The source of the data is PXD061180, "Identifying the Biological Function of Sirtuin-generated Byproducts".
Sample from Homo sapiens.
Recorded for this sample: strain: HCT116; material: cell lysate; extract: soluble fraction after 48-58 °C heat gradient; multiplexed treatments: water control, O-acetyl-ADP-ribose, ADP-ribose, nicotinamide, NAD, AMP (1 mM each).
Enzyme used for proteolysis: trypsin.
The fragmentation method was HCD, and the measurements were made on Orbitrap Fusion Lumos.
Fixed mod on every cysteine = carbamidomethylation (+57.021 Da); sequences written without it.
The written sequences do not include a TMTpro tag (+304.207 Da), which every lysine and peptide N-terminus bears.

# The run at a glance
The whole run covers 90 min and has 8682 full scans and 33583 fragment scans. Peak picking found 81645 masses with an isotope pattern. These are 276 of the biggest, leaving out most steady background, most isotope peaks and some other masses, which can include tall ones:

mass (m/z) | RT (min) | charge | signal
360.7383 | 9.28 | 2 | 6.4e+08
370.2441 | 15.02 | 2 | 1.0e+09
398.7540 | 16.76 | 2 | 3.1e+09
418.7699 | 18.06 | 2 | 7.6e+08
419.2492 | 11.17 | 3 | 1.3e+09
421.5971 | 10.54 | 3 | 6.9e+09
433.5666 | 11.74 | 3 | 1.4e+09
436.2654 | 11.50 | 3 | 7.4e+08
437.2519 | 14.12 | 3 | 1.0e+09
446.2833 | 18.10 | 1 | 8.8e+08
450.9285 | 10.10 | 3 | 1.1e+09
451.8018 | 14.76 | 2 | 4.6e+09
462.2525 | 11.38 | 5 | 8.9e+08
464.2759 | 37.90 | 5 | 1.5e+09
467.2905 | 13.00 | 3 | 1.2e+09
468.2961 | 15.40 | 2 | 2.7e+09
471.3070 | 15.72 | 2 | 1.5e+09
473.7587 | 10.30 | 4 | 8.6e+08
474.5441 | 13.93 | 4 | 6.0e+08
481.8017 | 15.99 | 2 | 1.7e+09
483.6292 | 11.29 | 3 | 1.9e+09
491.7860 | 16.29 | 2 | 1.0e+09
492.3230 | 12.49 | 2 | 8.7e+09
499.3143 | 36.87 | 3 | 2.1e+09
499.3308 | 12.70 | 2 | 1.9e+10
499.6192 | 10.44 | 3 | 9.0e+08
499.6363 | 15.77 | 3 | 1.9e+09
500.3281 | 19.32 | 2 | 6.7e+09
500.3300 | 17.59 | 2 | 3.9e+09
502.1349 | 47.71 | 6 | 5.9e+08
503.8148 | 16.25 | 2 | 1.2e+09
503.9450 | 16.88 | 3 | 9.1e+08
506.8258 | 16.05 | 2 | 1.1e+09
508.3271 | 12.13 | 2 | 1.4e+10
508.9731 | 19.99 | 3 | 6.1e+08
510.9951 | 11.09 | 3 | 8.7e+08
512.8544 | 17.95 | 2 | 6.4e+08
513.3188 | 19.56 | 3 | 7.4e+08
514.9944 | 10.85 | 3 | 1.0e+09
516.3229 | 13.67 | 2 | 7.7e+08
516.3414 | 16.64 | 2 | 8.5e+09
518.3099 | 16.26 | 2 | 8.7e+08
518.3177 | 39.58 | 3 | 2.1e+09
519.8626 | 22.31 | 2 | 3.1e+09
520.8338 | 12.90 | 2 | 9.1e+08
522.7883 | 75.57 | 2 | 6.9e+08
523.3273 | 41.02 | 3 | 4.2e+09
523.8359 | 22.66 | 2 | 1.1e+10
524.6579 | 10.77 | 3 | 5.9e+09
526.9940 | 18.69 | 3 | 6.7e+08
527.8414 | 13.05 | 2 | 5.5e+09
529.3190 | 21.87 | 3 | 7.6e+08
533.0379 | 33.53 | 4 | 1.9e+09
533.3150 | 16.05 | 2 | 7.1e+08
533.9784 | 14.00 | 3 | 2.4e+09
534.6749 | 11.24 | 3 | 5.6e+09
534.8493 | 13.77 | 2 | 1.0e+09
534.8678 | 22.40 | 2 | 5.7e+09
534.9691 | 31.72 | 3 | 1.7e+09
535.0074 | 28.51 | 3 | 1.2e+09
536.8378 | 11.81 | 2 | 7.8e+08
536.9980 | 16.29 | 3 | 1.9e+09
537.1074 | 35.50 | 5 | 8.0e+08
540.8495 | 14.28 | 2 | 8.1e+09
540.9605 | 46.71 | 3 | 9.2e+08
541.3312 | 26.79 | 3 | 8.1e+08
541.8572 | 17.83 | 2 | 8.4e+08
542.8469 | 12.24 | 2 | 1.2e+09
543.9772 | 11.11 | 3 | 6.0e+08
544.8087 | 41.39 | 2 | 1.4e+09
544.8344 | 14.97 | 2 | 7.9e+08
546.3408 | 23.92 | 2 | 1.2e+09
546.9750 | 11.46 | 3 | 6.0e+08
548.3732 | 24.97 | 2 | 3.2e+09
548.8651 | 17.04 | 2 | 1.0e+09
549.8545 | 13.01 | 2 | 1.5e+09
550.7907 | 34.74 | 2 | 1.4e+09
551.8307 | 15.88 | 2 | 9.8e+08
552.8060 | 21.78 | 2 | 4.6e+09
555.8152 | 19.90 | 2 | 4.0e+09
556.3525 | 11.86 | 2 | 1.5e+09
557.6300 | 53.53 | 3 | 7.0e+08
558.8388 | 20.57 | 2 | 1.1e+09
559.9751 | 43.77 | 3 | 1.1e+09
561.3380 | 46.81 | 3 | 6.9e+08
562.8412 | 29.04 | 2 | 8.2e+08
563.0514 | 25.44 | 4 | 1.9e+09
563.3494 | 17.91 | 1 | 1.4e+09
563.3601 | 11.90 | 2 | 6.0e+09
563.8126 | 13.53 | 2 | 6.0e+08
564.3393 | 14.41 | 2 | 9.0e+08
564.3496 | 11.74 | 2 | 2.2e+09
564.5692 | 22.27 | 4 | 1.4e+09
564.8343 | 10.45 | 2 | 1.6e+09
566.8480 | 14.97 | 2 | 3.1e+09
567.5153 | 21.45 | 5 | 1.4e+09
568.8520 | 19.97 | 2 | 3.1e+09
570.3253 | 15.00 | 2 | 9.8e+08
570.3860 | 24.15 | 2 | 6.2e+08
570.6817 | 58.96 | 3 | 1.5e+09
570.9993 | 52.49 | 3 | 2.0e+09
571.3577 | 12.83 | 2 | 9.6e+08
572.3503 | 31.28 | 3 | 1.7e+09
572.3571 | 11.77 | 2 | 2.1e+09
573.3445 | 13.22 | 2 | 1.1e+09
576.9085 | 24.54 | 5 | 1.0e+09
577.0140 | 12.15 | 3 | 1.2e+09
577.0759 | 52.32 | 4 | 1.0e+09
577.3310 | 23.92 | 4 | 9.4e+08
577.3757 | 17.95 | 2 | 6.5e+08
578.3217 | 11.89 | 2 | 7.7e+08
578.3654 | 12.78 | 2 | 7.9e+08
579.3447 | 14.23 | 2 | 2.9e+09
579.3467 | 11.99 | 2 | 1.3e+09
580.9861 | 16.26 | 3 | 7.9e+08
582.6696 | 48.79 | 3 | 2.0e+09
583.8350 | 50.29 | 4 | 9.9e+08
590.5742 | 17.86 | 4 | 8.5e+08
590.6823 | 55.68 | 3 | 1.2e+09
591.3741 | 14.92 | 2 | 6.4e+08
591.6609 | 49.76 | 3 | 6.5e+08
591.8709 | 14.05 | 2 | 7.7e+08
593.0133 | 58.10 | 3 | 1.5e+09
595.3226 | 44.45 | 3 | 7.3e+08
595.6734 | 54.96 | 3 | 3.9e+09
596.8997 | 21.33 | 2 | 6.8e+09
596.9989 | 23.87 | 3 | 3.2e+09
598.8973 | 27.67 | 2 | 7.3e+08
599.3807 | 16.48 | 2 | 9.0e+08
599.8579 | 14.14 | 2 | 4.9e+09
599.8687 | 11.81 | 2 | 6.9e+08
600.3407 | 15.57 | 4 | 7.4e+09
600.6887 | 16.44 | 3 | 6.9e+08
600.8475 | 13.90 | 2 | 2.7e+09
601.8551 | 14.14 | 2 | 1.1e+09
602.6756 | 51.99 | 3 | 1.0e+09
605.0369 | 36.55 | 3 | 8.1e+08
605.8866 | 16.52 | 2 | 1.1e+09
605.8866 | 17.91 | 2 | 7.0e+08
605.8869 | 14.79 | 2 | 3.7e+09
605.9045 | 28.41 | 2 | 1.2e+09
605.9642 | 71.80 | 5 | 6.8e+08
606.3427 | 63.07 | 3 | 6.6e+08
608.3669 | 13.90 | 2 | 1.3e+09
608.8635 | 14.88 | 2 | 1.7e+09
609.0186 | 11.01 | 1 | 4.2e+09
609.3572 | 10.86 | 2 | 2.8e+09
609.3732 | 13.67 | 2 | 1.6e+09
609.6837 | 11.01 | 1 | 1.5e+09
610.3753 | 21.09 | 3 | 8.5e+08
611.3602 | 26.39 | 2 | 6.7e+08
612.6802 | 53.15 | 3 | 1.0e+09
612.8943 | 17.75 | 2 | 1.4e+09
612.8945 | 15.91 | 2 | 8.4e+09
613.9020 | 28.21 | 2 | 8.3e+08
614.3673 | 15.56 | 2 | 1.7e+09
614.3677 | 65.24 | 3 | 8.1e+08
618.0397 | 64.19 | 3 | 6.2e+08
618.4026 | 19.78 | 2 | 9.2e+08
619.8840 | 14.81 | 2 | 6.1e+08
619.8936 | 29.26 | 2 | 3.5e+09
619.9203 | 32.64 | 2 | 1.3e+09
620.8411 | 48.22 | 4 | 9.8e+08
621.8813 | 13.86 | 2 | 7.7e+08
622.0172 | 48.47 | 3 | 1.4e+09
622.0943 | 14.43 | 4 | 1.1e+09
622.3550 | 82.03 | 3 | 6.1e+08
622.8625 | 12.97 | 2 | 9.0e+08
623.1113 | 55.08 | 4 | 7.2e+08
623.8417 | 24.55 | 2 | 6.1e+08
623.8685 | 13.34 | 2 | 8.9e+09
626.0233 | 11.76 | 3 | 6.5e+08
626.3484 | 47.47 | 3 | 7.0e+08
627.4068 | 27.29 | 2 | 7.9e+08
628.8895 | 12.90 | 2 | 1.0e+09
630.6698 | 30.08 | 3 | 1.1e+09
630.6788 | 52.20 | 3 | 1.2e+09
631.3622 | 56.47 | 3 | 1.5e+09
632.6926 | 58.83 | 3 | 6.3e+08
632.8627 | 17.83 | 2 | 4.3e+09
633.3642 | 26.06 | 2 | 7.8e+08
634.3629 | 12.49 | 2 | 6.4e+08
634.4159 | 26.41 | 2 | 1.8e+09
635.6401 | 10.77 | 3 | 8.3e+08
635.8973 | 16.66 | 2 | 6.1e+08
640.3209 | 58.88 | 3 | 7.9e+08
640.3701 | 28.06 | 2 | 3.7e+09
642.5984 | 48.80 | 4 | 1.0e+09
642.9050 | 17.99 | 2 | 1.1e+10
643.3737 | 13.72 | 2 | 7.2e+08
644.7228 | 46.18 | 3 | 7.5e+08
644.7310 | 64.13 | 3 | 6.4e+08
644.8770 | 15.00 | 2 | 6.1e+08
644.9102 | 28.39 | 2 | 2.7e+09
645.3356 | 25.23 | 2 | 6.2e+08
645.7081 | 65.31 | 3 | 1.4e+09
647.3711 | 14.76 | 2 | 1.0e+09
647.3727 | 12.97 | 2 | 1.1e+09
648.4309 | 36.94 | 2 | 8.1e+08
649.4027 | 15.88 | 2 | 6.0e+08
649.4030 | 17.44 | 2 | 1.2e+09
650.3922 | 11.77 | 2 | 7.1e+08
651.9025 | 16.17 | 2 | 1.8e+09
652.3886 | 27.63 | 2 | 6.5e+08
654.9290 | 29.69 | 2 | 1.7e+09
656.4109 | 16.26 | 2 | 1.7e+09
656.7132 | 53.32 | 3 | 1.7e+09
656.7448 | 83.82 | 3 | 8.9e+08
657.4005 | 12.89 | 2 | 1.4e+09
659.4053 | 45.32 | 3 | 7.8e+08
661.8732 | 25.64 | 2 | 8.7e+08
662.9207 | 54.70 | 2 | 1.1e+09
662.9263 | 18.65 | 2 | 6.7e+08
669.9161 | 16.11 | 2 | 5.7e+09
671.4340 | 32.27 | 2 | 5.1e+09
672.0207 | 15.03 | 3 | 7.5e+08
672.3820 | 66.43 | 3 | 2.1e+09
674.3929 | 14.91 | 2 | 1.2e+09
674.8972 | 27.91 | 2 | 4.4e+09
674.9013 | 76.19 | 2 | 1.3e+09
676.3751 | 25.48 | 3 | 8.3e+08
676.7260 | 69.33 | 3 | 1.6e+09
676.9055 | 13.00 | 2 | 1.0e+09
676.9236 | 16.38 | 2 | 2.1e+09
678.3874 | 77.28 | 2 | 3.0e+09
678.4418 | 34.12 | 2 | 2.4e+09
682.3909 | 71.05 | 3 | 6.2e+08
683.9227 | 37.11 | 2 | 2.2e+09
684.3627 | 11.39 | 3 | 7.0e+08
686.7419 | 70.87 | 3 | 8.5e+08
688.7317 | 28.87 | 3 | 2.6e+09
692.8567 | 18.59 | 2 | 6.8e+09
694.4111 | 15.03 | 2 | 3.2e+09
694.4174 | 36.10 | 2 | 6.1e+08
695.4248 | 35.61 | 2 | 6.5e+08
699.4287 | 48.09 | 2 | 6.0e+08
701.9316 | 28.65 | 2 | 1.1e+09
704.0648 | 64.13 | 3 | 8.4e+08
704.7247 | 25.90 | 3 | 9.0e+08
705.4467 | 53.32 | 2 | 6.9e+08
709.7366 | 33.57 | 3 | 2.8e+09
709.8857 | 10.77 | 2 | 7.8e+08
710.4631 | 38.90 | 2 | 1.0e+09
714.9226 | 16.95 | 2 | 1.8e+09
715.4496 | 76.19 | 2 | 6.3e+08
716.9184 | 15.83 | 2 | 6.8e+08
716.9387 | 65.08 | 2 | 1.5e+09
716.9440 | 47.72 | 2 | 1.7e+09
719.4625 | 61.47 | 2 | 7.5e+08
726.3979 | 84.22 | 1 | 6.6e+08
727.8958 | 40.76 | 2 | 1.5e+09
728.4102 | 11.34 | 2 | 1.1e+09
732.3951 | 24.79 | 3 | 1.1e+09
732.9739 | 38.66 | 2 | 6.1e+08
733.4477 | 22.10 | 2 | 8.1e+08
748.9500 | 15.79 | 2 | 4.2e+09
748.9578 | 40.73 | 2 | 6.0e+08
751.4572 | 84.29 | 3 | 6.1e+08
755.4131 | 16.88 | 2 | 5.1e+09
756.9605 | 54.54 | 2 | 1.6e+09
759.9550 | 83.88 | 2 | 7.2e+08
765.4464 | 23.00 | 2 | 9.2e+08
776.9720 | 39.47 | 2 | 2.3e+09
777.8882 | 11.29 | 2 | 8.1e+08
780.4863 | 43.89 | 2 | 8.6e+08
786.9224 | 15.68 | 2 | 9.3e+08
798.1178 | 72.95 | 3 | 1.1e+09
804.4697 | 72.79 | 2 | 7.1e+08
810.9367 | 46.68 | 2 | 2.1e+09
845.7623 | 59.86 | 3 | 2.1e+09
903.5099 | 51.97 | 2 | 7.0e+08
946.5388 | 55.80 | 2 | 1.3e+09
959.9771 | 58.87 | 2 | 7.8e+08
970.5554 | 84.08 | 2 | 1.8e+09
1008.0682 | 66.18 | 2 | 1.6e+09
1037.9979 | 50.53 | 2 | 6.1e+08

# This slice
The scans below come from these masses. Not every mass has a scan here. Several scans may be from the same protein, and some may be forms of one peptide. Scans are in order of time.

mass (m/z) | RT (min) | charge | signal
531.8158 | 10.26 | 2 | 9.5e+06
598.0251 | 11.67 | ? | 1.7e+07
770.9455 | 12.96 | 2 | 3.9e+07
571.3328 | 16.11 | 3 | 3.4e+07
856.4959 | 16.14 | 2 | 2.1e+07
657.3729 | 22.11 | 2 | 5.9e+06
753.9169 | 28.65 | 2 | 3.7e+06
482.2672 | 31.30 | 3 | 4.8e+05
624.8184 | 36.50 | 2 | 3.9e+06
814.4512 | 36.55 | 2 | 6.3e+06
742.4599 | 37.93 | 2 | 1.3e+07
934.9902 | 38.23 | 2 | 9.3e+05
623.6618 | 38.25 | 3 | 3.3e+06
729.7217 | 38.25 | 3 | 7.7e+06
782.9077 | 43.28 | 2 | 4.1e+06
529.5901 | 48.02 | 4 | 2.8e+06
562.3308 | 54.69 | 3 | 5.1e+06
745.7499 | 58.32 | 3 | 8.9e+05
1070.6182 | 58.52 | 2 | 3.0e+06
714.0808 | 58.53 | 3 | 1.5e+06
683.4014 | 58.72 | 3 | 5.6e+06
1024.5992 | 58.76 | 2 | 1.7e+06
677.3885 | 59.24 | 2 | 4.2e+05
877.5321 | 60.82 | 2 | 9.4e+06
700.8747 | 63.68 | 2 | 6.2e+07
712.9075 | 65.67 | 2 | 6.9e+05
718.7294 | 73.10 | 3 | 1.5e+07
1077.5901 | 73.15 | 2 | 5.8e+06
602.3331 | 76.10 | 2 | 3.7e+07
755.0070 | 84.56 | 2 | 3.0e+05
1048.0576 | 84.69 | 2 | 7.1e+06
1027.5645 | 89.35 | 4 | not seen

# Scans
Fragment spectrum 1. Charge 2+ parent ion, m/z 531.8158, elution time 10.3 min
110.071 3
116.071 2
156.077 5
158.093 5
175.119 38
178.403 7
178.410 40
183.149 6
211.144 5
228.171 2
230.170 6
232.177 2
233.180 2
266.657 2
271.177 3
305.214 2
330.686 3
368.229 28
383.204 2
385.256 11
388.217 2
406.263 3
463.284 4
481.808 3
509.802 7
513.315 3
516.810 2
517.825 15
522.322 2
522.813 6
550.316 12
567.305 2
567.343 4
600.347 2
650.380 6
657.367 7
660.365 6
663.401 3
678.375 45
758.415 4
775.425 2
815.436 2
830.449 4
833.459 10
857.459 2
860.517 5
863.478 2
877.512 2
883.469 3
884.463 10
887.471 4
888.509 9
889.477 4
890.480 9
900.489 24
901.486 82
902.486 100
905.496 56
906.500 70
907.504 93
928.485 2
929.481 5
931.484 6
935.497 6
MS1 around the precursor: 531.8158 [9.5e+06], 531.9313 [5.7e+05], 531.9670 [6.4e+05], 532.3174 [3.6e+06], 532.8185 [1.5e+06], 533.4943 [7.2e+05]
Best hit: TGSQPLR
ID confidence: near certain
Source protein: DNA-directed RNA polymerase III subunit RPC3 (POLR3C, Q9BUI4)
Fragment assignments: 158.093 [y1-NH3] | 175.119 [y1] | 271.177 [y2-NH3] | 305.214 [cleaved tag] | 368.229 [y3-NH3] | 385.256 [y3] | 406.263 [b1] | 463.284 [b2] | 513.315 [y4] | 522.322 [a3] | 522.813 [precursor-H2O^2] | 550.316 [b3] | 600.347 [y5] | 650.380 [a4] | 657.367 [y6] | 660.365 [b4-H2O] | 678.375 [b4] | 775.425 [b5] | 860.517 [a6] | 888.509 [b6]

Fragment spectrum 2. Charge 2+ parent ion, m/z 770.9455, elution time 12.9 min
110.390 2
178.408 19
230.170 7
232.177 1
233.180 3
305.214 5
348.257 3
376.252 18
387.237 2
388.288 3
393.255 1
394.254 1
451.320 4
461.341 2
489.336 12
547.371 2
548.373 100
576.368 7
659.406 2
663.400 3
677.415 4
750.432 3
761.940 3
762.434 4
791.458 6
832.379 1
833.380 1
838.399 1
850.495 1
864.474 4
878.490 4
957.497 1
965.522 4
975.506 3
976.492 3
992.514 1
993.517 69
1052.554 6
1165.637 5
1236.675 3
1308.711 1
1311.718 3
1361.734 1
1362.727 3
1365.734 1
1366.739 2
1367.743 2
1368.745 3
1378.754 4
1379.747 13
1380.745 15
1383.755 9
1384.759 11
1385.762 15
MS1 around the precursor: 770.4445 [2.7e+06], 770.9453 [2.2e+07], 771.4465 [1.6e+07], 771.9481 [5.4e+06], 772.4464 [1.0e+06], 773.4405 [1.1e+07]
Best hit: ALSTNSDPK
ID confidence: near certain
Source protein: 3-oxoacyl-[acyl-carrier-protein] synthase, mitochondrial (OXSM, Q9NWU1)
Fragment assignments: 305.214 [cleaved tag] | 348.257 [a1] | 376.252 [b1] | 451.320 [y1] | 461.341 [a2] | 489.336 [b2] | 548.373 [y2] | 576.368 [b3] | 659.406 [b4-H2O] | 663.400 [y3] | 677.415 [b4] | 750.432 [y4] | 761.940 [precursor-H2O^2] | 762.434 [precursor-NH3^2] | 791.458 [b5] | 850.495 [a6] | 864.474 [y5] | 878.490 [b6] | 965.522 [y6] | 975.506 [b7-H2O] | 976.492 [b7-NH3] | 993.517 [b7] | 1052.554 [y7] | 1165.637 [y8]

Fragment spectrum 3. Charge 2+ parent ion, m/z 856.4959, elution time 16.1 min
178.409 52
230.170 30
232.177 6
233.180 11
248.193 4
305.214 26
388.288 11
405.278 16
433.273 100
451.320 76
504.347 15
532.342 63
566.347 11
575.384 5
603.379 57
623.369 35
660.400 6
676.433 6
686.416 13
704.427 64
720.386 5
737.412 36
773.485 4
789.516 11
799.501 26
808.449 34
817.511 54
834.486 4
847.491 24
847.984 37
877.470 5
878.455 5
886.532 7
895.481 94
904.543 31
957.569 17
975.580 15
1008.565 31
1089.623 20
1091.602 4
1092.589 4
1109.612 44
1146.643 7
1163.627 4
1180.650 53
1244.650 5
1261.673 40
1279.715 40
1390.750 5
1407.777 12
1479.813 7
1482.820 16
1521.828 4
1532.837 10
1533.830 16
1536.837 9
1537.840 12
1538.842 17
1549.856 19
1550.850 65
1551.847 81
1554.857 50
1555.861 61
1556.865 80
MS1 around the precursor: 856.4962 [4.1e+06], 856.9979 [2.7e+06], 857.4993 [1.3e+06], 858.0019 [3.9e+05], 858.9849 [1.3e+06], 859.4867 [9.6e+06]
Best hit: QVATISANGDK
ID confidence: near certain
Source protein: 60 kDa heat shock protein, mitochondrial (HSPD1, P10809)
Fragment assignments: 305.214 [cleaved tag] | 405.278 [a1] | 433.273 [b1] | 451.320 [y1] | 504.347 [a2] | 532.342 [b2] | 566.347 [y2] | 575.384 [a3] | 603.379 [b3] | 623.369 [y3] | 676.433 [a4] | 686.416 [b4-H2O] | 704.427 [b4] | 720.386 [y4-NH3] | 737.412 [y4] | 789.516 [a5] | 799.501 [b5-H2O] | 808.449 [y5] | 817.511 [b5] | 847.491 [precursor-H2O^2] | 847.984 [precursor-NH3^2] | 877.470 [y6-H2O] | 878.455 [y6-NH3] | 886.532 [b6-H2O] | 895.481 [y6] | 904.543 [b6] | 957.569 [b7-H2O] | 975.580 [b7] | 1008.565 [y7] | 1089.623 [b8] | 1091.602 [y8-H2O] | 1092.589 [y8-NH3] | 1109.612 [y8] | 1146.643 [b9] | 1163.627 [y9-NH3] | 1180.650 [y9] | 1244.650 [b10-NH3] | 1261.673 [b10] | 1279.715 [y10]

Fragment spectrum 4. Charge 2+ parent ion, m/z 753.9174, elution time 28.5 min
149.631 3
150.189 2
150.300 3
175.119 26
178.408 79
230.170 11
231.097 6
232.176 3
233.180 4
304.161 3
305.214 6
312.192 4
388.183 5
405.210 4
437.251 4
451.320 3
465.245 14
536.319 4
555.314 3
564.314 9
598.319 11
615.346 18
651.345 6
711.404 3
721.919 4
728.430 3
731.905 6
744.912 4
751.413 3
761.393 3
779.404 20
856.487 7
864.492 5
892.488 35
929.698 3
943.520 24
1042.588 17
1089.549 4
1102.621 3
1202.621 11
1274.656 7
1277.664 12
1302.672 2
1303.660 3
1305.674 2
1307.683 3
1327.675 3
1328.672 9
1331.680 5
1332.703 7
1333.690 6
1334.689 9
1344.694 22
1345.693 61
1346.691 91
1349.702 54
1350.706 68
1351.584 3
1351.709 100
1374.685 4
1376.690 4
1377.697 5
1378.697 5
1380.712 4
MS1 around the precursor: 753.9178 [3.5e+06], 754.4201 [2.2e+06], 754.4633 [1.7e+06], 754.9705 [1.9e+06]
Best hit: CVSQLPLTER
ID confidence: near certain
Source protein: Condensin complex subunit 1 (NCAPD2, Q15021)
Fragment assignments: 175.119 [y1] | 304.161 [y2] | 305.214 [cleaved tag] | 312.192 [int PLT] | 388.183 [y3-NH3] | 405.210 [y3] | 437.251 [a1] | 465.245 [b1] | 536.319 [a2] | 564.314 [b2] | 598.319 [y5-NH3] | 615.346 [y5] | 651.345 [b3] | 711.404 [y6-NH3] | 728.430 [y6] | 744.912 [precursor-H2O^2] | 751.413 [a4] | 761.393 [b4-H2O] | 779.404 [b4] | 856.487 [y7] | 864.492 [a5] | 892.488 [b5] | 943.520 [y8] | 1042.588 [y9] | 1102.621 [b7] | 1332.703 [b9]

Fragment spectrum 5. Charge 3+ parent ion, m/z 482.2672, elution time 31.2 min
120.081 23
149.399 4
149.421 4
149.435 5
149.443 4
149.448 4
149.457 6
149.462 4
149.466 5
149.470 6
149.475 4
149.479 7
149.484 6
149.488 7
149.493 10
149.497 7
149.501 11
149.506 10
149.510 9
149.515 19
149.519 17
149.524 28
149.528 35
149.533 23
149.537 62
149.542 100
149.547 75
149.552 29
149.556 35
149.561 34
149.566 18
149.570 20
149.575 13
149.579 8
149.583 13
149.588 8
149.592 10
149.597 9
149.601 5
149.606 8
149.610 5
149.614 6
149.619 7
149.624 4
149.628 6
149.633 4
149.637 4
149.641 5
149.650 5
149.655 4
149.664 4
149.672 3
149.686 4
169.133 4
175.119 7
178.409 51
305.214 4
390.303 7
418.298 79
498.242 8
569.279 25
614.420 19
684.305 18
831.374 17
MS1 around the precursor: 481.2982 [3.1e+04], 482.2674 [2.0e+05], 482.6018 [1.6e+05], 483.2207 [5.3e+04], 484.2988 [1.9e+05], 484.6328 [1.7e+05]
Best hit: IPVFDAGHER
ID confidence: near certain
Source protein: DNA methyltransferase 1-associated protein 1 (DMAP1, Q9NPF5)
Fragment assignments: 120.081 [F immonium] | 175.119 [y1] | 305.214 [cleaved tag] | 390.303 [a1] | 418.298 [b1] | 498.242 [y4] | 569.279 [y5] | 614.420 [b3] | 684.305 [y6] | 831.374 [y7]

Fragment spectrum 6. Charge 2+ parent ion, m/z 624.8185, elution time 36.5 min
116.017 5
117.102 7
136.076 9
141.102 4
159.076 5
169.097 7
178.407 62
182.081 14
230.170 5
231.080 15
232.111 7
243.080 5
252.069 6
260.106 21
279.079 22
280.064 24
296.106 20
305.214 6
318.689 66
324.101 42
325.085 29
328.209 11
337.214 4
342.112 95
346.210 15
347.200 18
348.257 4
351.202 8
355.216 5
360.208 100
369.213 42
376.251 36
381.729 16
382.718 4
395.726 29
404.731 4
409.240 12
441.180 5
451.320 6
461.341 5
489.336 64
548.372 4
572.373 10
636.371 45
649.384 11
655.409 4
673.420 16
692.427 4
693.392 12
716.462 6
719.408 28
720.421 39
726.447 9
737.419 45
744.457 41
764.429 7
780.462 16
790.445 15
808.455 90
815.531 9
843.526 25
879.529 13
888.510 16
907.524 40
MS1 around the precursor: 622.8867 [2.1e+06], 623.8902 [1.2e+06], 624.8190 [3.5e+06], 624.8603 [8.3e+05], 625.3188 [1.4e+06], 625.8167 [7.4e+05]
Best hit: ALM[Oxidation]TAVCY
ID confidence: near certain
Source protein: Eukaryotic translation initiation factor 4 gamma 1 (EIF4G1, Q04637)
Fragment assignments: 136.076 [Y immonium] | 182.081 [y1] | 305.214 [cleaved tag] | 324.101 [y2-H2O] | 342.112 [y2] | 348.257 [a1] | 376.251 [b1] | 441.180 [y3] | 461.341 [a2] | 489.336 [b2] | 572.373 [b3-CH4SO] | 636.371 [b3] | 673.420 [b4-CH4SO] | 719.408 [b4-H2O] | 737.419 [b4] | 744.457 [b5-CH4SO] | 780.462 [a5] | 790.445 [b5-H2O] | 808.455 [b5] | 843.526 [b6-CH4SO] | 879.529 [a6] | 907.524 [b6]

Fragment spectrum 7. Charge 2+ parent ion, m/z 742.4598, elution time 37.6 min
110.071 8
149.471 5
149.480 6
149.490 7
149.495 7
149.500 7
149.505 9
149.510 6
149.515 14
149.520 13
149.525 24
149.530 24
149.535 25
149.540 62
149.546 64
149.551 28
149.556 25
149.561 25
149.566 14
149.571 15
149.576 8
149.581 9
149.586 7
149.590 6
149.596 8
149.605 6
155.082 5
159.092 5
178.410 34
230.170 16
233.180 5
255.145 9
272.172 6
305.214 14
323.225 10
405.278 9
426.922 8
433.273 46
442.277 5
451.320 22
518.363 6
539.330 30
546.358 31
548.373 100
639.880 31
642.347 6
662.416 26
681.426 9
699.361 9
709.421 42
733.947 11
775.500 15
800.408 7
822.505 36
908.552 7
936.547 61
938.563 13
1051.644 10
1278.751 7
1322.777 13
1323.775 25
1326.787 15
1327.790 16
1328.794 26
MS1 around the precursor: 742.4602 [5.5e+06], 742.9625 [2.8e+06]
Best hit: QLYLNPK
ID confidence: near certain
Source protein: Condensin complex subunit 1 (NCAPD2, Q15021)
Fragment assignments: 305.214 [cleaved tag] | 405.278 [a1] | 433.273 [b1] | 451.320 [y1] | 518.363 [a2] | 546.358 [b2] | 548.373 [y2] | 662.416 [y3] | 681.426 [a3] | 709.421 [b3] | 733.947 [precursor-NH3^2] | 775.500 [y4] | 822.505 [b4] | 908.552 [a5] | 936.547 [b5] | 938.563 [y5] | 1051.644 [y6]

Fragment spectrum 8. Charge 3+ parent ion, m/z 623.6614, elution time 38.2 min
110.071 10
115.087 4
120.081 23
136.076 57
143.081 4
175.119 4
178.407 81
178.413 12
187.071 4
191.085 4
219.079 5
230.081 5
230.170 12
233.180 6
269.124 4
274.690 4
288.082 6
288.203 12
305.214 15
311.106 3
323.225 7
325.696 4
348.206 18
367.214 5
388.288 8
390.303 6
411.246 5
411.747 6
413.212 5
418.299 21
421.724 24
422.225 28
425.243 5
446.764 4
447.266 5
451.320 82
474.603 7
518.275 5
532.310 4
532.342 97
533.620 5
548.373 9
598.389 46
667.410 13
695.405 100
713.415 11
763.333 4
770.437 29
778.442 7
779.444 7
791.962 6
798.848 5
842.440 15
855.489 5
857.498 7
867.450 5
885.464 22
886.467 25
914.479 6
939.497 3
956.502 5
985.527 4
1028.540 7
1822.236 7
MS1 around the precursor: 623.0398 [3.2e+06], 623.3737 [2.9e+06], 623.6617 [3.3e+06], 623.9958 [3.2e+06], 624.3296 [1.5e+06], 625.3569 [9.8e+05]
Best hit: INYM[Oxidation]AADGDFK
ID confidence: near certain
Source protein: Galectin-1 (LGALS1, P09382)
Fragment assignments: 115.087 [int AA-CO] | 120.081 [F immonium] | 136.076 [Y immonium] | 143.081 [int AA] | 187.071 [int AD] | 191.085 [int M[Oxidation]A-CO] | 219.079 [int M[Oxidation]A] | 288.082 [int DGD] | 305.214 [cleaved tag] | 311.106 [int YM[Oxidation]] | 348.206 [y3-H2O^2] | 390.303 [a1] | 418.299 [b1] | 451.320 [y1] | 532.342 [b2] | 598.389 [y2] | 667.410 [a3] | 695.405 [b3] | 713.415 [y3] | 770.437 [y4] | 778.442 [b4-CH4SO] | 842.440 [b4] | 867.450 [y5-H2O] | 885.464 [y5] | 886.467 [y5 M+1] | 956.502 [y6]

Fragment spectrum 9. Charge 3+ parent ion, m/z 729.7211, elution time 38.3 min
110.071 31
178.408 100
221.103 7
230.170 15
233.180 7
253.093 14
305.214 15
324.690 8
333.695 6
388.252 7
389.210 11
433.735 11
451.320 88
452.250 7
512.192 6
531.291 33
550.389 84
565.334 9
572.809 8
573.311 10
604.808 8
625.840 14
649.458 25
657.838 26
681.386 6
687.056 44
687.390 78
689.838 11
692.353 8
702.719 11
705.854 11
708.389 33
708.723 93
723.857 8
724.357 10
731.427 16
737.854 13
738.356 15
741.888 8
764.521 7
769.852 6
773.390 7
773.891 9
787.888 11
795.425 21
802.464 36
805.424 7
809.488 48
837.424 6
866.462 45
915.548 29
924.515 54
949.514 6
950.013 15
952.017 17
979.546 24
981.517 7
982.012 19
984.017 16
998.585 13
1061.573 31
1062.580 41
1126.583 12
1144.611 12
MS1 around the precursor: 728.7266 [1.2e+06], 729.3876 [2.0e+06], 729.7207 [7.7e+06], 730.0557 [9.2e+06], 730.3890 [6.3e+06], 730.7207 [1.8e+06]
Best hit: M[Oxidation]LTEAIM[Oxidation]HDCVVK
ID confidence: near certain
Source protein: Eukaryotic translation initiation factor 4 gamma 1 (EIF4G1, Q04637) (or a close relative)
Fragment assignments: 110.071 [H immonium] | 305.214 [cleaved tag] | 451.320 [y1] | 452.250 [b1] | 512.192 [int HDCV] | 531.291 [y6^2] | 550.389 [y2] | 565.334 [b2] | 572.809 [y7-CH4SO^2] | 573.311 [y7-CH4SO^2 M+1] | 604.808 [y7^2] | 649.458 [y3] | 689.838 [b9^2] | 708.389 [precursor-CH4SO^3] | 731.427 [b4-CH4SO] | 769.852 [b10^2] | 795.425 [b4] | 802.464 [b5-CH4SO] | 809.488 [y4] | 866.462 [b5] | 915.548 [b6-CH4SO] | 924.515 [y5] | 979.546 [b6] | 1061.573 [y6] | 1062.580 [b7-CH4SO] | 1126.583 [b7] | 1144.611 [y7-CH4SO]

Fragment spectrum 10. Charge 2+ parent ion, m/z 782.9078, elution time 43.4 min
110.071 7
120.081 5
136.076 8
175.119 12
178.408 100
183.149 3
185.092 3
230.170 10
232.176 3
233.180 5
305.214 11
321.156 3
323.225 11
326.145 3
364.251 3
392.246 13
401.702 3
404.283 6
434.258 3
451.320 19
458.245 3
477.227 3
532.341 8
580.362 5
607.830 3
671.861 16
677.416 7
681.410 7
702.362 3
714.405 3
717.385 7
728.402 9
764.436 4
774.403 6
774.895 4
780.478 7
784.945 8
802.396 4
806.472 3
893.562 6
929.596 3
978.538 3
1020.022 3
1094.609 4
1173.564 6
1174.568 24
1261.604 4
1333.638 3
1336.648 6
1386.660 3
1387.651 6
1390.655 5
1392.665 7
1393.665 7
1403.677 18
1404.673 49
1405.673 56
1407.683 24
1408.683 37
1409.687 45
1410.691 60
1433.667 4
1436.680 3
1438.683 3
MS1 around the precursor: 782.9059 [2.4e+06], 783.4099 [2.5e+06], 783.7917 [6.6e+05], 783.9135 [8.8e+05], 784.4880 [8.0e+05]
Best hit: SPNNFLSYYR
ID confidence: toss-up
Source protein: G1/S-specific cyclin-D1 (CCND1, P24385), if the peptide is right
Fragment assignments: 120.081 [F immonium] | 136.076 [Y immonium] | 175.119 [y1] | 305.214 [cleaved tag] | 321.156 [y2-NH3] | 364.251 [a1] | 392.246 [b1] | 717.385 [b4] | 774.403 [precursor-NH3^2] | 1173.564 [y9]

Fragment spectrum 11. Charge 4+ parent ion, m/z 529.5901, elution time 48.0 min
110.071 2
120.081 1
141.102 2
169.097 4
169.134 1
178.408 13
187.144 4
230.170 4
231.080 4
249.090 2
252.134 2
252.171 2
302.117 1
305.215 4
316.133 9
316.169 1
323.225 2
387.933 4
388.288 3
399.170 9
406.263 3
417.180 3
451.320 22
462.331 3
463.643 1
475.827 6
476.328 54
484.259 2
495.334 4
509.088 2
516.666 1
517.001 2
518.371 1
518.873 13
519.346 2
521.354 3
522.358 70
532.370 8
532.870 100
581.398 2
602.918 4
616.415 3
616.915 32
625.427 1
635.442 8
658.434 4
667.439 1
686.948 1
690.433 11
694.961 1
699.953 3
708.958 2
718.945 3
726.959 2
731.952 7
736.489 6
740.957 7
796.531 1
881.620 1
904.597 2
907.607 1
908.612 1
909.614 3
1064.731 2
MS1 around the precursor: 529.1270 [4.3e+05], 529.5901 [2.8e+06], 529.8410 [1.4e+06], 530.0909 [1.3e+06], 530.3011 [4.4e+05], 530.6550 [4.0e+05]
Best hit: TLKIPAM[Oxidation]TIAK
ID confidence: near certain
Source protein: 60 kDa heat shock protein, mitochondrial (HSPD1, P10809)
Fragment assignments: 141.102 [int PA-CO] | 169.097 [int PA] | 231.080 [int M[Oxidation]T-H2O] | 249.090 [int M[Oxidation]T] | 305.215 [cleaved tag] | 316.133 [int PAM[Oxidation]] | 406.263 [b1] | 417.180 [int PAM[Oxidation]T] | 451.320 [y1] | 476.328 [b3^2] | 519.346 [b2] | 522.358 [y2] | 532.870 [b4^2] | 581.398 [b5^2] | 616.915 [b6^2] | 635.442 [y3] | 690.433 [b7^2] | 731.952 [b8-H2O^2] | 736.489 [y4] | 740.957 [b8^2] | 1064.731 [b4]

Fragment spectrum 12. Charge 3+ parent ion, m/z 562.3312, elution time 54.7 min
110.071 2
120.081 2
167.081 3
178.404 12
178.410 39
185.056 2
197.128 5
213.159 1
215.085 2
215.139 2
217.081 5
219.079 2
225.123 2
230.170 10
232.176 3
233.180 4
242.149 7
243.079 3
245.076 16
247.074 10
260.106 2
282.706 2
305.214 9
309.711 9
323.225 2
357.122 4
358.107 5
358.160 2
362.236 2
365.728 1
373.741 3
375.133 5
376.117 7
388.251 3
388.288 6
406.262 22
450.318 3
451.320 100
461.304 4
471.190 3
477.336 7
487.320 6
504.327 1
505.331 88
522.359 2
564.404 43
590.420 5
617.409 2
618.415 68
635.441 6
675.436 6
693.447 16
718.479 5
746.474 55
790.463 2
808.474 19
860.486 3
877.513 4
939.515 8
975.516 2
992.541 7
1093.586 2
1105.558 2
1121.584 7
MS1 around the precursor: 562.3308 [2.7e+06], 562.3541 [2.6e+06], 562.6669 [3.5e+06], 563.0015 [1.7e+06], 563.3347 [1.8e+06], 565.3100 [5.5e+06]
Best hit: TVLQMDELK
ID confidence: near certain
Source protein: Exosome RNA helicase MTR4 (MTREX, P42285)
Fragment assignments: 213.159 [int VL] | 217.081 [int DE-CO] | 219.079 [int MD-CO] | 242.149 [int LQ] | 245.076 [int DE] | 247.074 [int MD] | 260.106 [int QM] | 282.706 [y2^2] | 305.214 [cleaved tag] | 358.107 [int MDE-H2O] | 358.160 [int DEL] | 375.133 [int QMD] | 376.117 [int MDE] | 406.262 [b1] | 451.320 [y1] | 477.336 [a2] | 487.320 [b2-H2O] | 505.331 [b2] | 564.404 [y2] | 590.420 [a3] | 618.415 [b3] | 675.436 [y3-H2O] | 693.447 [y3] | 718.479 [a4] | 746.474 [b4] | 790.463 [y4-H2O] | 808.474 [y4] | 860.486 [b5-NH3] | 877.513 [b5] | 939.515 [y5] | 975.516 [b6-NH3] | 992.541 [b6] | 1093.586 [a7] | 1121.584 [b7]

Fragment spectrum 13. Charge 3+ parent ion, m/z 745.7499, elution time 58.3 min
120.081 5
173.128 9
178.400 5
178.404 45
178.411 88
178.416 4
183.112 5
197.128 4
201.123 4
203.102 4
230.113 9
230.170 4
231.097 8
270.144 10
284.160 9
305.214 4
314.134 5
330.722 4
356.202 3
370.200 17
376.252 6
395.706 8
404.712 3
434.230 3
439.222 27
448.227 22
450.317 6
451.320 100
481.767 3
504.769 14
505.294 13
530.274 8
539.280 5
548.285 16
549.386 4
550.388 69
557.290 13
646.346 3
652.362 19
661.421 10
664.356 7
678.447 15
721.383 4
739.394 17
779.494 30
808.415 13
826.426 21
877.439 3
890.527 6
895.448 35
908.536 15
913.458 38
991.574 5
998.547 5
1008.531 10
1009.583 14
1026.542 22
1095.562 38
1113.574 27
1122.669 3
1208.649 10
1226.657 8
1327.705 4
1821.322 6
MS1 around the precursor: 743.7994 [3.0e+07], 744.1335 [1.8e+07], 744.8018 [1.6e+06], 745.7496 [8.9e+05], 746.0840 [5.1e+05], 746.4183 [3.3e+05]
Best hit: AEFSSSLSLTETQVK
ID confidence: near certain
Source protein: Homeobox protein MSX-1 (MSX1, P28360)
Fragment assignments: 120.081 [F immonium] | 173.128 [int SL-CO] | 183.112 [int SL-H2O] | 201.123 [int SL] | 203.102 [int TE-CO] | 230.113 [int TQ] | 231.097 [int TE] | 305.214 [cleaved tag] | 376.252 [b1] | 451.320 [y1] | 505.294 [b2] | 550.388 [y2] | 652.362 [b3] | 661.421 [y3-NH3] | 678.447 [y3] | 721.383 [b4-H2O] | 739.394 [b4] | 779.494 [y4] | 808.415 [b5-H2O] | 826.426 [b5] | 890.527 [y5-H2O] | 895.448 [b6-H2O] | 908.536 [y5] | 913.458 [b6] | 991.574 [y6-H2O] | 998.547 [a7] | 1008.531 [b7-H2O] | 1009.583 [y6] | 1026.542 [b7] | 1095.562 [b8-H2O] | 1113.574 [b8] | 1122.669 [y7] | 1208.649 [b9-H2O] | 1226.657 [b9] | 1327.705 [b10]

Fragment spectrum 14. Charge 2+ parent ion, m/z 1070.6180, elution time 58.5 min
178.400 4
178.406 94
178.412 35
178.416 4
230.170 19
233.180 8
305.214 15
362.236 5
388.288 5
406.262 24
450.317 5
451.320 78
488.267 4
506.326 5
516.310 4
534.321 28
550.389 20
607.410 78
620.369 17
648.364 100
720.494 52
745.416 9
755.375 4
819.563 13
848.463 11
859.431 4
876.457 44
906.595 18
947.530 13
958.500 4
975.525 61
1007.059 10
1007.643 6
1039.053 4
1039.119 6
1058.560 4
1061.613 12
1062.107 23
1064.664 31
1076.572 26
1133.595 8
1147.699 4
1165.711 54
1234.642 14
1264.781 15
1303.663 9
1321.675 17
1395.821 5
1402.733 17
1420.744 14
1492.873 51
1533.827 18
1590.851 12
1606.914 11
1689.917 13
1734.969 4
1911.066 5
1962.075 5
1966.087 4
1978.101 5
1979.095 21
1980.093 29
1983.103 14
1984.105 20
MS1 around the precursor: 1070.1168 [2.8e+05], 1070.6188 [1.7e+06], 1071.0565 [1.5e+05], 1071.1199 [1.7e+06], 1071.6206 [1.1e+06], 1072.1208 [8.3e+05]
Best hit: TQNPMVTGTSVLGVK
ID confidence: near certain
Source protein: Proteasome subunit beta type-4 (PSMB4, P28070)
Fragment assignments: 305.214 [cleaved tag] | 406.262 [b1] | 451.320 [y1] | 506.326 [a2] | 516.310 [b2-H2O] | 534.321 [b2] | 550.389 [y2] | 607.410 [y3] | 620.369 [a3] | 648.364 [b3] | 720.494 [y4] | 745.416 [b4] | 819.563 [y5] | 848.463 [a5] | 859.431 [b5-NH3] | 876.457 [b5] | 906.595 [y6] | 947.530 [a6] | 958.500 [b6-NH3] | 975.525 [b6] | 1007.643 [y7] | 1058.560 [b7-H2O] | 1061.613 [precursor-H2O^2] | 1062.107 [precursor-NH3^2] | 1064.664 [y8] | 1076.572 [b7] | 1133.595 [b8] | 1147.699 [y9-H2O] | 1165.711 [y9] | 1234.642 [b9] | 1264.781 [y10] | 1303.663 [b10-H2O] | 1321.675 [b10] | 1395.821 [y11] | 1402.733 [b11-H2O] | 1420.744 [b11] | 1492.873 [y12] | 1533.827 [b12] | 1590.851 [b13] | 1606.914 [y13] | 1689.917 [b14] | 1734.969 [y14]

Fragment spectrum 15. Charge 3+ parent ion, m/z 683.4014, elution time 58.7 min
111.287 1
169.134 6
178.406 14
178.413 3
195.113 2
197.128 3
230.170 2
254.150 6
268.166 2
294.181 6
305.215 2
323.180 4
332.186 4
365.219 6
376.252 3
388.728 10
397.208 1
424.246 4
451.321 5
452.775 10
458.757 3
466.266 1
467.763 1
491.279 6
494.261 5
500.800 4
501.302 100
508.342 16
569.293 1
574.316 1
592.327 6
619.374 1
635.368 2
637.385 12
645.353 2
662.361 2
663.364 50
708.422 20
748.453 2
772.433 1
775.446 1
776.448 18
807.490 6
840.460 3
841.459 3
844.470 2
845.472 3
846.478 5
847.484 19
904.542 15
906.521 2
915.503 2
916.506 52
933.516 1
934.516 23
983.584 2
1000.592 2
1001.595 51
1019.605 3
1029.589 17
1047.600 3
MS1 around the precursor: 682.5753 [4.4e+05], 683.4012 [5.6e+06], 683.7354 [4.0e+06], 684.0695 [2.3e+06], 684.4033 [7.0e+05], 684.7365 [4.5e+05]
Best hit: ADTALASIPPVAEGK
ID confidence: near certain
Source protein: OTU domain-containing protein 4 (OTUD4, Q01804)
Fragment assignments: 169.134 [int PV-CO] | 195.113 [int PP] | 197.128 [int PV] | 268.166 [int PVA] | 294.181 [int PPV] | 305.215 [cleaved tag] | 365.219 [int PPVA] | 376.252 [b1] | 397.208 [int PVAE] | 451.321 [y1] | 452.775 [y6^2] | 491.279 [b2] | 494.261 [int PPVAE] | 501.302 [y7^2] | 508.342 [y2] | 574.316 [b3-H2O] | 592.327 [b3] | 619.374 [y3-H2O] | 635.368 [a4] | 637.385 [y3] | 645.353 [b4-H2O] | 663.364 [b4] | 708.422 [y4] | 748.453 [a5] | 776.448 [b5] | 807.490 [y5] | 847.484 [b6] | 904.542 [y6] | 906.521 [a7] | 916.506 [b7-H2O] | 934.516 [b7] | 983.584 [y7-H2O] | 1001.595 [y7] | 1019.605 [a8] | 1029.589 [b8-H2O] | 1047.600 [b8]

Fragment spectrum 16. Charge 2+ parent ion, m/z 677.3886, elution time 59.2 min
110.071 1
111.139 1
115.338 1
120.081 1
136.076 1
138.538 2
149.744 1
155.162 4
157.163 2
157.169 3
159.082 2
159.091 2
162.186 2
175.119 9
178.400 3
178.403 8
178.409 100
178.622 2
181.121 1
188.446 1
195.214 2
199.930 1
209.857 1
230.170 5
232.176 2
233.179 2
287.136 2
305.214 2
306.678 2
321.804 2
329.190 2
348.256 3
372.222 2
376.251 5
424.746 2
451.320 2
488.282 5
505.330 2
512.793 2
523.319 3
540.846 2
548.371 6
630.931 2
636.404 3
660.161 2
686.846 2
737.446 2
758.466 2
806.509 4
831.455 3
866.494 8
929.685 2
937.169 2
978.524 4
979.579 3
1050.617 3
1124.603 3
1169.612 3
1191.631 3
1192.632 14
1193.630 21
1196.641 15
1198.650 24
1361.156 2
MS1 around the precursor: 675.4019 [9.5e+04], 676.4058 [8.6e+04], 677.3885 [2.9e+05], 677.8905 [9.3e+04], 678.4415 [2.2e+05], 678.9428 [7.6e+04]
Best hit: AFLTELAER
ID confidence: near certain
Source protein: Condensin complex subunit 1 (NCAPD2, Q15021)
Fragment assignments: 120.081 [F immonium] | 175.119 [y1] | 287.136 [y2-NH3] | 305.214 [cleaved tag] | 348.256 [a1] | 376.251 [b1] | 488.282 [y4] | 523.319 [b2] | 636.404 [b3] | 737.446 [b4] | 831.455 [y7] | 866.494 [b5] | 978.524 [y8] | 979.579 [b6] | 1050.617 [b7]

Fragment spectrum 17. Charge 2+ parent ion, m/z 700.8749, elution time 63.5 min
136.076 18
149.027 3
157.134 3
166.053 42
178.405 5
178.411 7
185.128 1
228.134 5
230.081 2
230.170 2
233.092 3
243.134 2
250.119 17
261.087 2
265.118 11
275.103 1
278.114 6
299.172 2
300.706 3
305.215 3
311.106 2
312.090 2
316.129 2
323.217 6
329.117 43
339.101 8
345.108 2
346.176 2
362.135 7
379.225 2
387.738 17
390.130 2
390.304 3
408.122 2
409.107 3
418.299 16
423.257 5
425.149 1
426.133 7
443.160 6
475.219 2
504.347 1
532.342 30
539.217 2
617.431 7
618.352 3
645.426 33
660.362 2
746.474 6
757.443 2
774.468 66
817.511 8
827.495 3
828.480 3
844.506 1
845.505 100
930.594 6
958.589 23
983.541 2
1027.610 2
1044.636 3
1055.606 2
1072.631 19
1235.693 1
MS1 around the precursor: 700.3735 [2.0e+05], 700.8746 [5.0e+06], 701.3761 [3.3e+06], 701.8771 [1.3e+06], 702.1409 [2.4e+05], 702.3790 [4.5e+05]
Best hit: LNLEAINYM[Oxidation]
ID confidence: near certain
Source protein: Galectin-1 (LGALS1, P09382)
Fragment assignments: 136.076 [Y immonium] | 157.134 [int AI-CO] | 166.053 [y1] | 185.128 [int AI] | 228.134 [int NL] | 243.134 [int LE] | 250.119 [int NY-CO] | 265.118 [y2-CH4SO] | 278.114 [int NY] | 299.172 [int AIN] | 305.215 [cleaved tag] | 311.106 [y2-H2O] | 329.117 [y2] | 390.304 [a1] | 418.299 [b1] | 425.149 [y3-H2O] | 426.133 [y3-NH3] | 443.160 [y3] | 504.347 [a2] | 532.342 [b2] | 539.217 [y4-NH3] | 617.431 [a3] | 645.426 [b3] | 746.474 [a4] | 757.443 [b4-NH3] | 774.468 [b4] | 817.511 [a5] | 827.495 [b5-H2O] | 828.480 [b5-NH3] | 845.505 [b5] | 930.594 [a6] | 958.589 [b6] | 1044.636 [a7] | 1055.606 [b7-NH3] | 1072.631 [b7] | 1235.693 [b8]

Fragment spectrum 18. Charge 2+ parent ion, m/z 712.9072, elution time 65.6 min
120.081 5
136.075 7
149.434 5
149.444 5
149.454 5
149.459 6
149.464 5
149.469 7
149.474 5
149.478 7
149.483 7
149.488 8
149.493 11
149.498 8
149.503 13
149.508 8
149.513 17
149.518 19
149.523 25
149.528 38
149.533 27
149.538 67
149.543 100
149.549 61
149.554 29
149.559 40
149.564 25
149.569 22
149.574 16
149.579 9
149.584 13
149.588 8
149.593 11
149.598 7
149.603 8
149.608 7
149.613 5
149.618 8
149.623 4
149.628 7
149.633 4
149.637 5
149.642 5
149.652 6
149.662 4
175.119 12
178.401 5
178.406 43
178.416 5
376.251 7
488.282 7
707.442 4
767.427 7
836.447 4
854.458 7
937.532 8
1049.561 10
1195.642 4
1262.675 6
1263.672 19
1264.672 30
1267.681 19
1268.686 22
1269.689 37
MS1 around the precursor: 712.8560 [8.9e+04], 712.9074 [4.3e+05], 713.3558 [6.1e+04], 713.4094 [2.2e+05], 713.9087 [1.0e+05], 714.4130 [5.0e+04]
Best hit: AAFLTELAER
ID confidence: toss-up
Source protein: Condensin complex subunit 1 (NCAPD2, Q15021), if the peptide is right
Fragment assignments: 120.081 [F immonium] | 175.119 [y1] | 376.251 [b1] | 488.282 [y4] | 707.442 [b4] | 937.532 [b6] | 1049.561 [y9]

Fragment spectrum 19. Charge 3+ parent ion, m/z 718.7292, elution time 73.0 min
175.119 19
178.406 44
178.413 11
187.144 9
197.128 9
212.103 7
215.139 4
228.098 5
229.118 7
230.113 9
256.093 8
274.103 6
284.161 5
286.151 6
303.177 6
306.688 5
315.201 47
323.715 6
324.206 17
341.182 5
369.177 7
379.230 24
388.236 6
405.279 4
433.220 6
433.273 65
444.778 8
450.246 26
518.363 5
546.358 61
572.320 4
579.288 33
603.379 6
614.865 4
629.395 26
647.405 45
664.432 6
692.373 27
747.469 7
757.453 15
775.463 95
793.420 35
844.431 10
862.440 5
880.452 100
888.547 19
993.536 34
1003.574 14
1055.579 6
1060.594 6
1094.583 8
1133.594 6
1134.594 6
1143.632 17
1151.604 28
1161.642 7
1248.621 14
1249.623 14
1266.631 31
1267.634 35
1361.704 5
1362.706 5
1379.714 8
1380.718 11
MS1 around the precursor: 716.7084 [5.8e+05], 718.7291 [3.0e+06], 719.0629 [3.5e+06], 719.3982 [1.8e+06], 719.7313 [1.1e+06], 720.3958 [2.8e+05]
Best hit: QLTQIDGTLSTIEFQR
ID confidence: near certain
Source protein: Charged multivesicular body protein 4c (CHMP4C, Q96CF2)
Fragment assignments: 175.119 [y1] | 187.144 [int LT-CO] | 197.128 [int LT-H2O] | 212.103 [int TQ-H2O] | 215.139 [int LT] | 229.118 [int ID] | 230.113 [int TQ] | 256.093 [int DGT-H2O] | 274.103 [int DGT] | 286.151 [y2-NH3] | 303.177 [y2] | 405.279 [a1] | 433.220 [y3-NH3] | 433.273 [b1] | 450.246 [y3] | 518.363 [a2] | 546.358 [b2] | 579.288 [y4] | 629.395 [b3-H2O] | 647.405 [b3] | 692.373 [y5] | 747.469 [a4] | 757.453 [b4-H2O] | 775.463 [b4] | 793.420 [y6] | 862.440 [y7-H2O] | 880.452 [y7] | 888.547 [b5] | 993.536 [y8] | 1003.574 [b6] | 1060.594 [b7] | 1094.583 [y9] | 1133.594 [y10-H2O] | 1134.594 [y10-H2O M+1] | 1143.632 [b8-H2O] | 1151.604 [y10] | 1161.642 [b8] | 1248.621 [y11-H2O] | 1249.623 [y11-H2O M+1] | 1266.631 [y11] | 1267.634 [y11 M+1] | 1361.704 [y12-H2O] | 1362.706 [y12-H2O M+1] | 1379.714 [y12] | 1380.718 [y12 M+1]

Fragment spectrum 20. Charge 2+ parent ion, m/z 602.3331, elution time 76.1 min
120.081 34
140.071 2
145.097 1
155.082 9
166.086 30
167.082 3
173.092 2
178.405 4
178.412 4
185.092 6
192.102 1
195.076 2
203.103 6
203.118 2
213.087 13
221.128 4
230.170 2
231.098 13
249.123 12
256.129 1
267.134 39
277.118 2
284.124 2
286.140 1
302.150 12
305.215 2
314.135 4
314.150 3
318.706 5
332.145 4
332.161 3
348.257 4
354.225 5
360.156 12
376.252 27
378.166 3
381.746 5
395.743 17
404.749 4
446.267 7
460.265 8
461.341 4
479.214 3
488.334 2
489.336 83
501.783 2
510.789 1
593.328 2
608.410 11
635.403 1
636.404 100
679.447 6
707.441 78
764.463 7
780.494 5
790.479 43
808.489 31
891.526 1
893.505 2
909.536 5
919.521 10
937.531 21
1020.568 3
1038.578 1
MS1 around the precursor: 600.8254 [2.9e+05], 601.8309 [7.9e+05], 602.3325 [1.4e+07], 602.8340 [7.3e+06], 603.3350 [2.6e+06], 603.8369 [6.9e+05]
Best hit: ALFATETF
ID confidence: near certain
Source protein: Exosome RNA helicase MTR4 (MTREX, P42285)
Fragment assignments: 120.081 [F immonium] | 145.097 [int AT-CO] | 155.082 [int AT-H2O] | 166.086 [y1] | 173.092 [int AT] | 203.103 [int TE-CO] | 213.087 [int TE-H2O] | 231.098 [int TE] | 249.123 [y2-H2O] | 267.134 [y2] | 305.215 [cleaved tag] | 314.135 [int TET-H2O] | 332.145 [int TET] | 348.257 [a1] | 376.252 [b1] | 378.166 [y3-H2O] | 461.341 [a2] | 479.214 [y4-H2O] | 489.336 [b2] | 593.328 [precursor-H2O^2] | 608.410 [a3] | 636.404 [b3] | 679.447 [a4] | 707.441 [b4] | 780.494 [a5] | 790.479 [b5-H2O] | 808.489 [b5] | 909.536 [a6] | 919.521 [b6-H2O] | 937.531 [b6] | 1020.568 [b7-H2O] | 1038.578 [b7]

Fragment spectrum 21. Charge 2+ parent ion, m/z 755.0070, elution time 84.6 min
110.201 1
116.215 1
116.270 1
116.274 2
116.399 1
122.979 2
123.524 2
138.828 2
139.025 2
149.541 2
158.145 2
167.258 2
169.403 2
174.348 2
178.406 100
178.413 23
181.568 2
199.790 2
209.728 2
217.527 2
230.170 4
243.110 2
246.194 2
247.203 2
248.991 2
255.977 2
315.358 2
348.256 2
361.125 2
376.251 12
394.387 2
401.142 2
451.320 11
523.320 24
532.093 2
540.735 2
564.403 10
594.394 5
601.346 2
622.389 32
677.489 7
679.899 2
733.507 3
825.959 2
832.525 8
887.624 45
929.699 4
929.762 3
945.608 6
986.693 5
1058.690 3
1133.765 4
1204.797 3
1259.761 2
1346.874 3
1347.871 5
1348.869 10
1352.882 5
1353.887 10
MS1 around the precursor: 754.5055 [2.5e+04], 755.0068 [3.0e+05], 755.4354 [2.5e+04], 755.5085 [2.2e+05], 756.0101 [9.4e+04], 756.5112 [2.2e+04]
Best hit: AFVPLLLK
ID confidence: near certain
Source protein: Condensin complex subunit 1 (NCAPD2, Q15021)
Fragment assignments: 348.256 [a1] | 376.251 [b1] | 451.320 [y1] | 523.320 [b2] | 564.403 [y2] | 594.394 [a3] | 622.389 [b3] | 677.489 [y3] | 832.525 [b5] | 887.624 [y5] | 945.608 [b6] | 986.693 [y6] | 1058.690 [b7] | 1133.765 [y7]

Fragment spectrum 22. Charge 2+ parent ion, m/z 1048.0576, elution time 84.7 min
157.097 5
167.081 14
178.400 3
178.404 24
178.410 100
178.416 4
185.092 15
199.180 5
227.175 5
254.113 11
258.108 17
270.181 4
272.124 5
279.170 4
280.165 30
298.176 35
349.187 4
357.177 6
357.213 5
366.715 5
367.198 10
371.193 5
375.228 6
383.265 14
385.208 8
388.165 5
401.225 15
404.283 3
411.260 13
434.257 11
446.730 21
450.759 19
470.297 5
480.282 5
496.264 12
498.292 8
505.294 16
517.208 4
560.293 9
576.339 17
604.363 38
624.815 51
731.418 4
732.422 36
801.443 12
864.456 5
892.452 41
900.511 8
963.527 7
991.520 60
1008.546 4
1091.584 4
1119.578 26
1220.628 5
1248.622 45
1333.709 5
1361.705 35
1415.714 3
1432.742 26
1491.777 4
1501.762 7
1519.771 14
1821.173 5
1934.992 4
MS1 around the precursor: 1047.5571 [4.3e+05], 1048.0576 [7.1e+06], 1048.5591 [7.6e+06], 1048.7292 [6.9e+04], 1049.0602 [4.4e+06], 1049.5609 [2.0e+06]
Best hit: EAVQCVQELASPSLLF
ID confidence: near certain
Source protein: Eukaryotic translation initiation factor 4 gamma 1 (EIF4G1, Q04637)
Fragment assignments: 157.097 [int SP-CO] | 167.081 [int SP-H2O] | 185.092 [int SP] | 199.180 [int LL-CO] | 227.175 [int LL] | 254.113 [int SPS-H2O] | 258.108 [int QE] | 272.124 [int SPS] | 279.170 [y2] | 280.165 [int PSL-H2O] | 298.176 [int PSL] | 357.177 [int VQE] | 371.193 [int QEL] | 385.208 [int SPSL] | 388.165 [int VQC] | 411.260 [int PSLL] | 434.257 [b1] | 505.294 [b2] | 517.208 [int CVQE] | 576.339 [y5] | 604.363 [b3] | 732.422 [b4] | 864.456 [a5] | 892.452 [b5] | 963.527 [a6] | 991.520 [b6] | 1091.584 [a7] | 1119.578 [b7] | 1220.628 [a8] | 1248.622 [b8] | 1333.709 [a9] | 1361.705 [b9] | 1415.714 [b10-NH3] | 1432.742 [b10] | 1491.777 [a11] | 1501.762 [b11-H2O] | 1519.771 [b11]

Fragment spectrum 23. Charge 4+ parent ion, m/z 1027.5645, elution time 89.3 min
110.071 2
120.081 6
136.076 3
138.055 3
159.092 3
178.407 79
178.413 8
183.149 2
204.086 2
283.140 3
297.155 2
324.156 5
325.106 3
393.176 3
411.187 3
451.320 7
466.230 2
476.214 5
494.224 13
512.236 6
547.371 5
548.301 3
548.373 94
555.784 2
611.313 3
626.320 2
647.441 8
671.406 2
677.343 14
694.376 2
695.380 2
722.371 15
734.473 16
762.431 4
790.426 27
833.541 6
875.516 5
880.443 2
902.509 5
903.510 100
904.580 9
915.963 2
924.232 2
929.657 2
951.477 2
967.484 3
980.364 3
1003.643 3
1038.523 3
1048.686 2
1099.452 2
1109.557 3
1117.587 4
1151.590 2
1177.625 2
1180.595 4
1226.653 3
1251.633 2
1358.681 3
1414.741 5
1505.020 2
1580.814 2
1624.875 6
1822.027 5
Best hit: GGEELLPPESTPIPANLSQNLEAAAATQVAVSVPK
ID confidence: very likely
Source protein: Eukaryotic translation initiation factor 4 gamma 1 (EIF4G1, Q04637)
Fragment assignments: 283.140 [int PAN] | 324.156 [int PPE] | 411.187 [int PPES] | 451.320 [y1] | 512.236 [int PPEST] | 548.301 [b3] | 548.373 [y2] | 611.313 [int PANLSQ] | 647.441 [y3] | 677.343 [b4] | 734.473 [y4] | 762.431 [a5] | 790.426 [b5] | 833.541 [y5] | 875.516 [a6] | 903.510 [b6] | 904.580 [y6] | 1003.643 [y7] | 1226.653 [b9] | 1414.741 [b11] | 1624.875 [b13]

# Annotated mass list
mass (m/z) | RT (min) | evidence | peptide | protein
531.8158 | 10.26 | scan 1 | TGSQPLR | POLR3C
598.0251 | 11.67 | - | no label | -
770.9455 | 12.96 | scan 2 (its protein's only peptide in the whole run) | ALSTNSDPK | OXSM (rests on one peptide)
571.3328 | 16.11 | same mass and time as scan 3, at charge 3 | QVATISANGDK | HSPD1
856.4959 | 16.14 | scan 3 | QVATISANGDK | HSPD1
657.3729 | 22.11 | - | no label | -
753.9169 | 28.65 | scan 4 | CVSQLPLTER | NCAPD2
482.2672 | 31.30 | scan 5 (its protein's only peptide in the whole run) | IPVFDAGHER | DMAP1 (rests on one peptide)
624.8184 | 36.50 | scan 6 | ALM[Oxidation]TAVCY | EIF4G1
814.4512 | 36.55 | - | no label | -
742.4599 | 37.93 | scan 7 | QLYLNPK | NCAPD2
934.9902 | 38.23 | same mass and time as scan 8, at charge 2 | INYM[Oxidation]AADGDFK | LGALS1
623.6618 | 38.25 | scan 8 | INYM[Oxidation]AADGDFK | LGALS1
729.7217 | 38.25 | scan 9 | M[Oxidation]LTEAIM[Oxidation]HDCVVK | EIF4G1 (or a close relative)
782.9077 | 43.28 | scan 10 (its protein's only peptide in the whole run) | SPNNFLSYYR (uncertain) | CCND1, if the peptide is right (rests on one peptide)
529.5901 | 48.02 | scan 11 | TLKIPAM[Oxidation]TIAK | HSPD1
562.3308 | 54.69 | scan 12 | TVLQMDELK | MTREX
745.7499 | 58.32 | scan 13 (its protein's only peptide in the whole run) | AEFSSSLSLTETQVK | MSX1 (rests on one peptide)
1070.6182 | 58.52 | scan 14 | TQNPMVTGTSVLGVK | PSMB4
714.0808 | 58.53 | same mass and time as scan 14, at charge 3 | TQNPMVTGTSVLGVK | PSMB4
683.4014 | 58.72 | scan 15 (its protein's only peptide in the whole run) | ADTALASIPPVAEGK | OTUD4 (rests on one peptide)
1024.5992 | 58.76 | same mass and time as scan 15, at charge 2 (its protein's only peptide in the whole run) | ADTALASIPPVAEGK | OTUD4 (rests on one peptide)
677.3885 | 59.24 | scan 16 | AFLTELAER | NCAPD2
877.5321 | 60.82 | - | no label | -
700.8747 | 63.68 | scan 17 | LNLEAINYM[Oxidation] | LGALS1
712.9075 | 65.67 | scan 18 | AAFLTELAER (only a guess) | NCAPD2, if the peptide is right
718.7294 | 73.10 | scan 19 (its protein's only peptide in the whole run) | QLTQIDGTLSTIEFQR | CHMP4C (rests on one peptide)
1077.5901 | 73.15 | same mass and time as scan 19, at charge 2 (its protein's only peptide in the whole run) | QLTQIDGTLSTIEFQR | CHMP4C (rests on one peptide)
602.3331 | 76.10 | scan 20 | ALFATETF | MTREX
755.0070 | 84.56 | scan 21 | AFVPLLLK | NCAPD2
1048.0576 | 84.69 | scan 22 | EAVQCVQELASPSLLF | EIF4G1
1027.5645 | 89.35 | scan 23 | GGEELLPPESTPIPANLSQNLEAAAATQVAVSVPK | EIF4G1

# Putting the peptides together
- Scans 3 and 11: 2 peptides of 60 kDa heat shock protein, mitochondrial (HSPD1, P10809). These scans cover residues 170-180 and 471-481 of its 573 residues.
- Scans 4, 7, 16 and 21: 4 peptides of Condensin complex subunit 1 (NCAPD2, Q15021). These scans cover residues 302-310, 699-705, 1013-1020 and 1229-1238 of its 1401 residues. Scan 18 may belong here too.
- Scans 6, 9, 22 and 23: 4 peptides of Eukaryotic translation initiation factor 4 gamma 1 (EIF4G1, Q04637). These scans cover residues 479-513, 910-922, 1261-1276 and 1481-1488 of its 1599 residues. 1 of the peptides could also come from a close relative.
- Scans 8 and 17: 2 peptides of Galectin-1 (LGALS1, P09382). These scans cover residues 113-128 of its 135 residues.
- Scans 12 and 20: 2 peptides of Exosome RNA helicase MTR4 (MTREX, P42285). These scans cover residues 478-485 and 844-852 of its 1042 residues.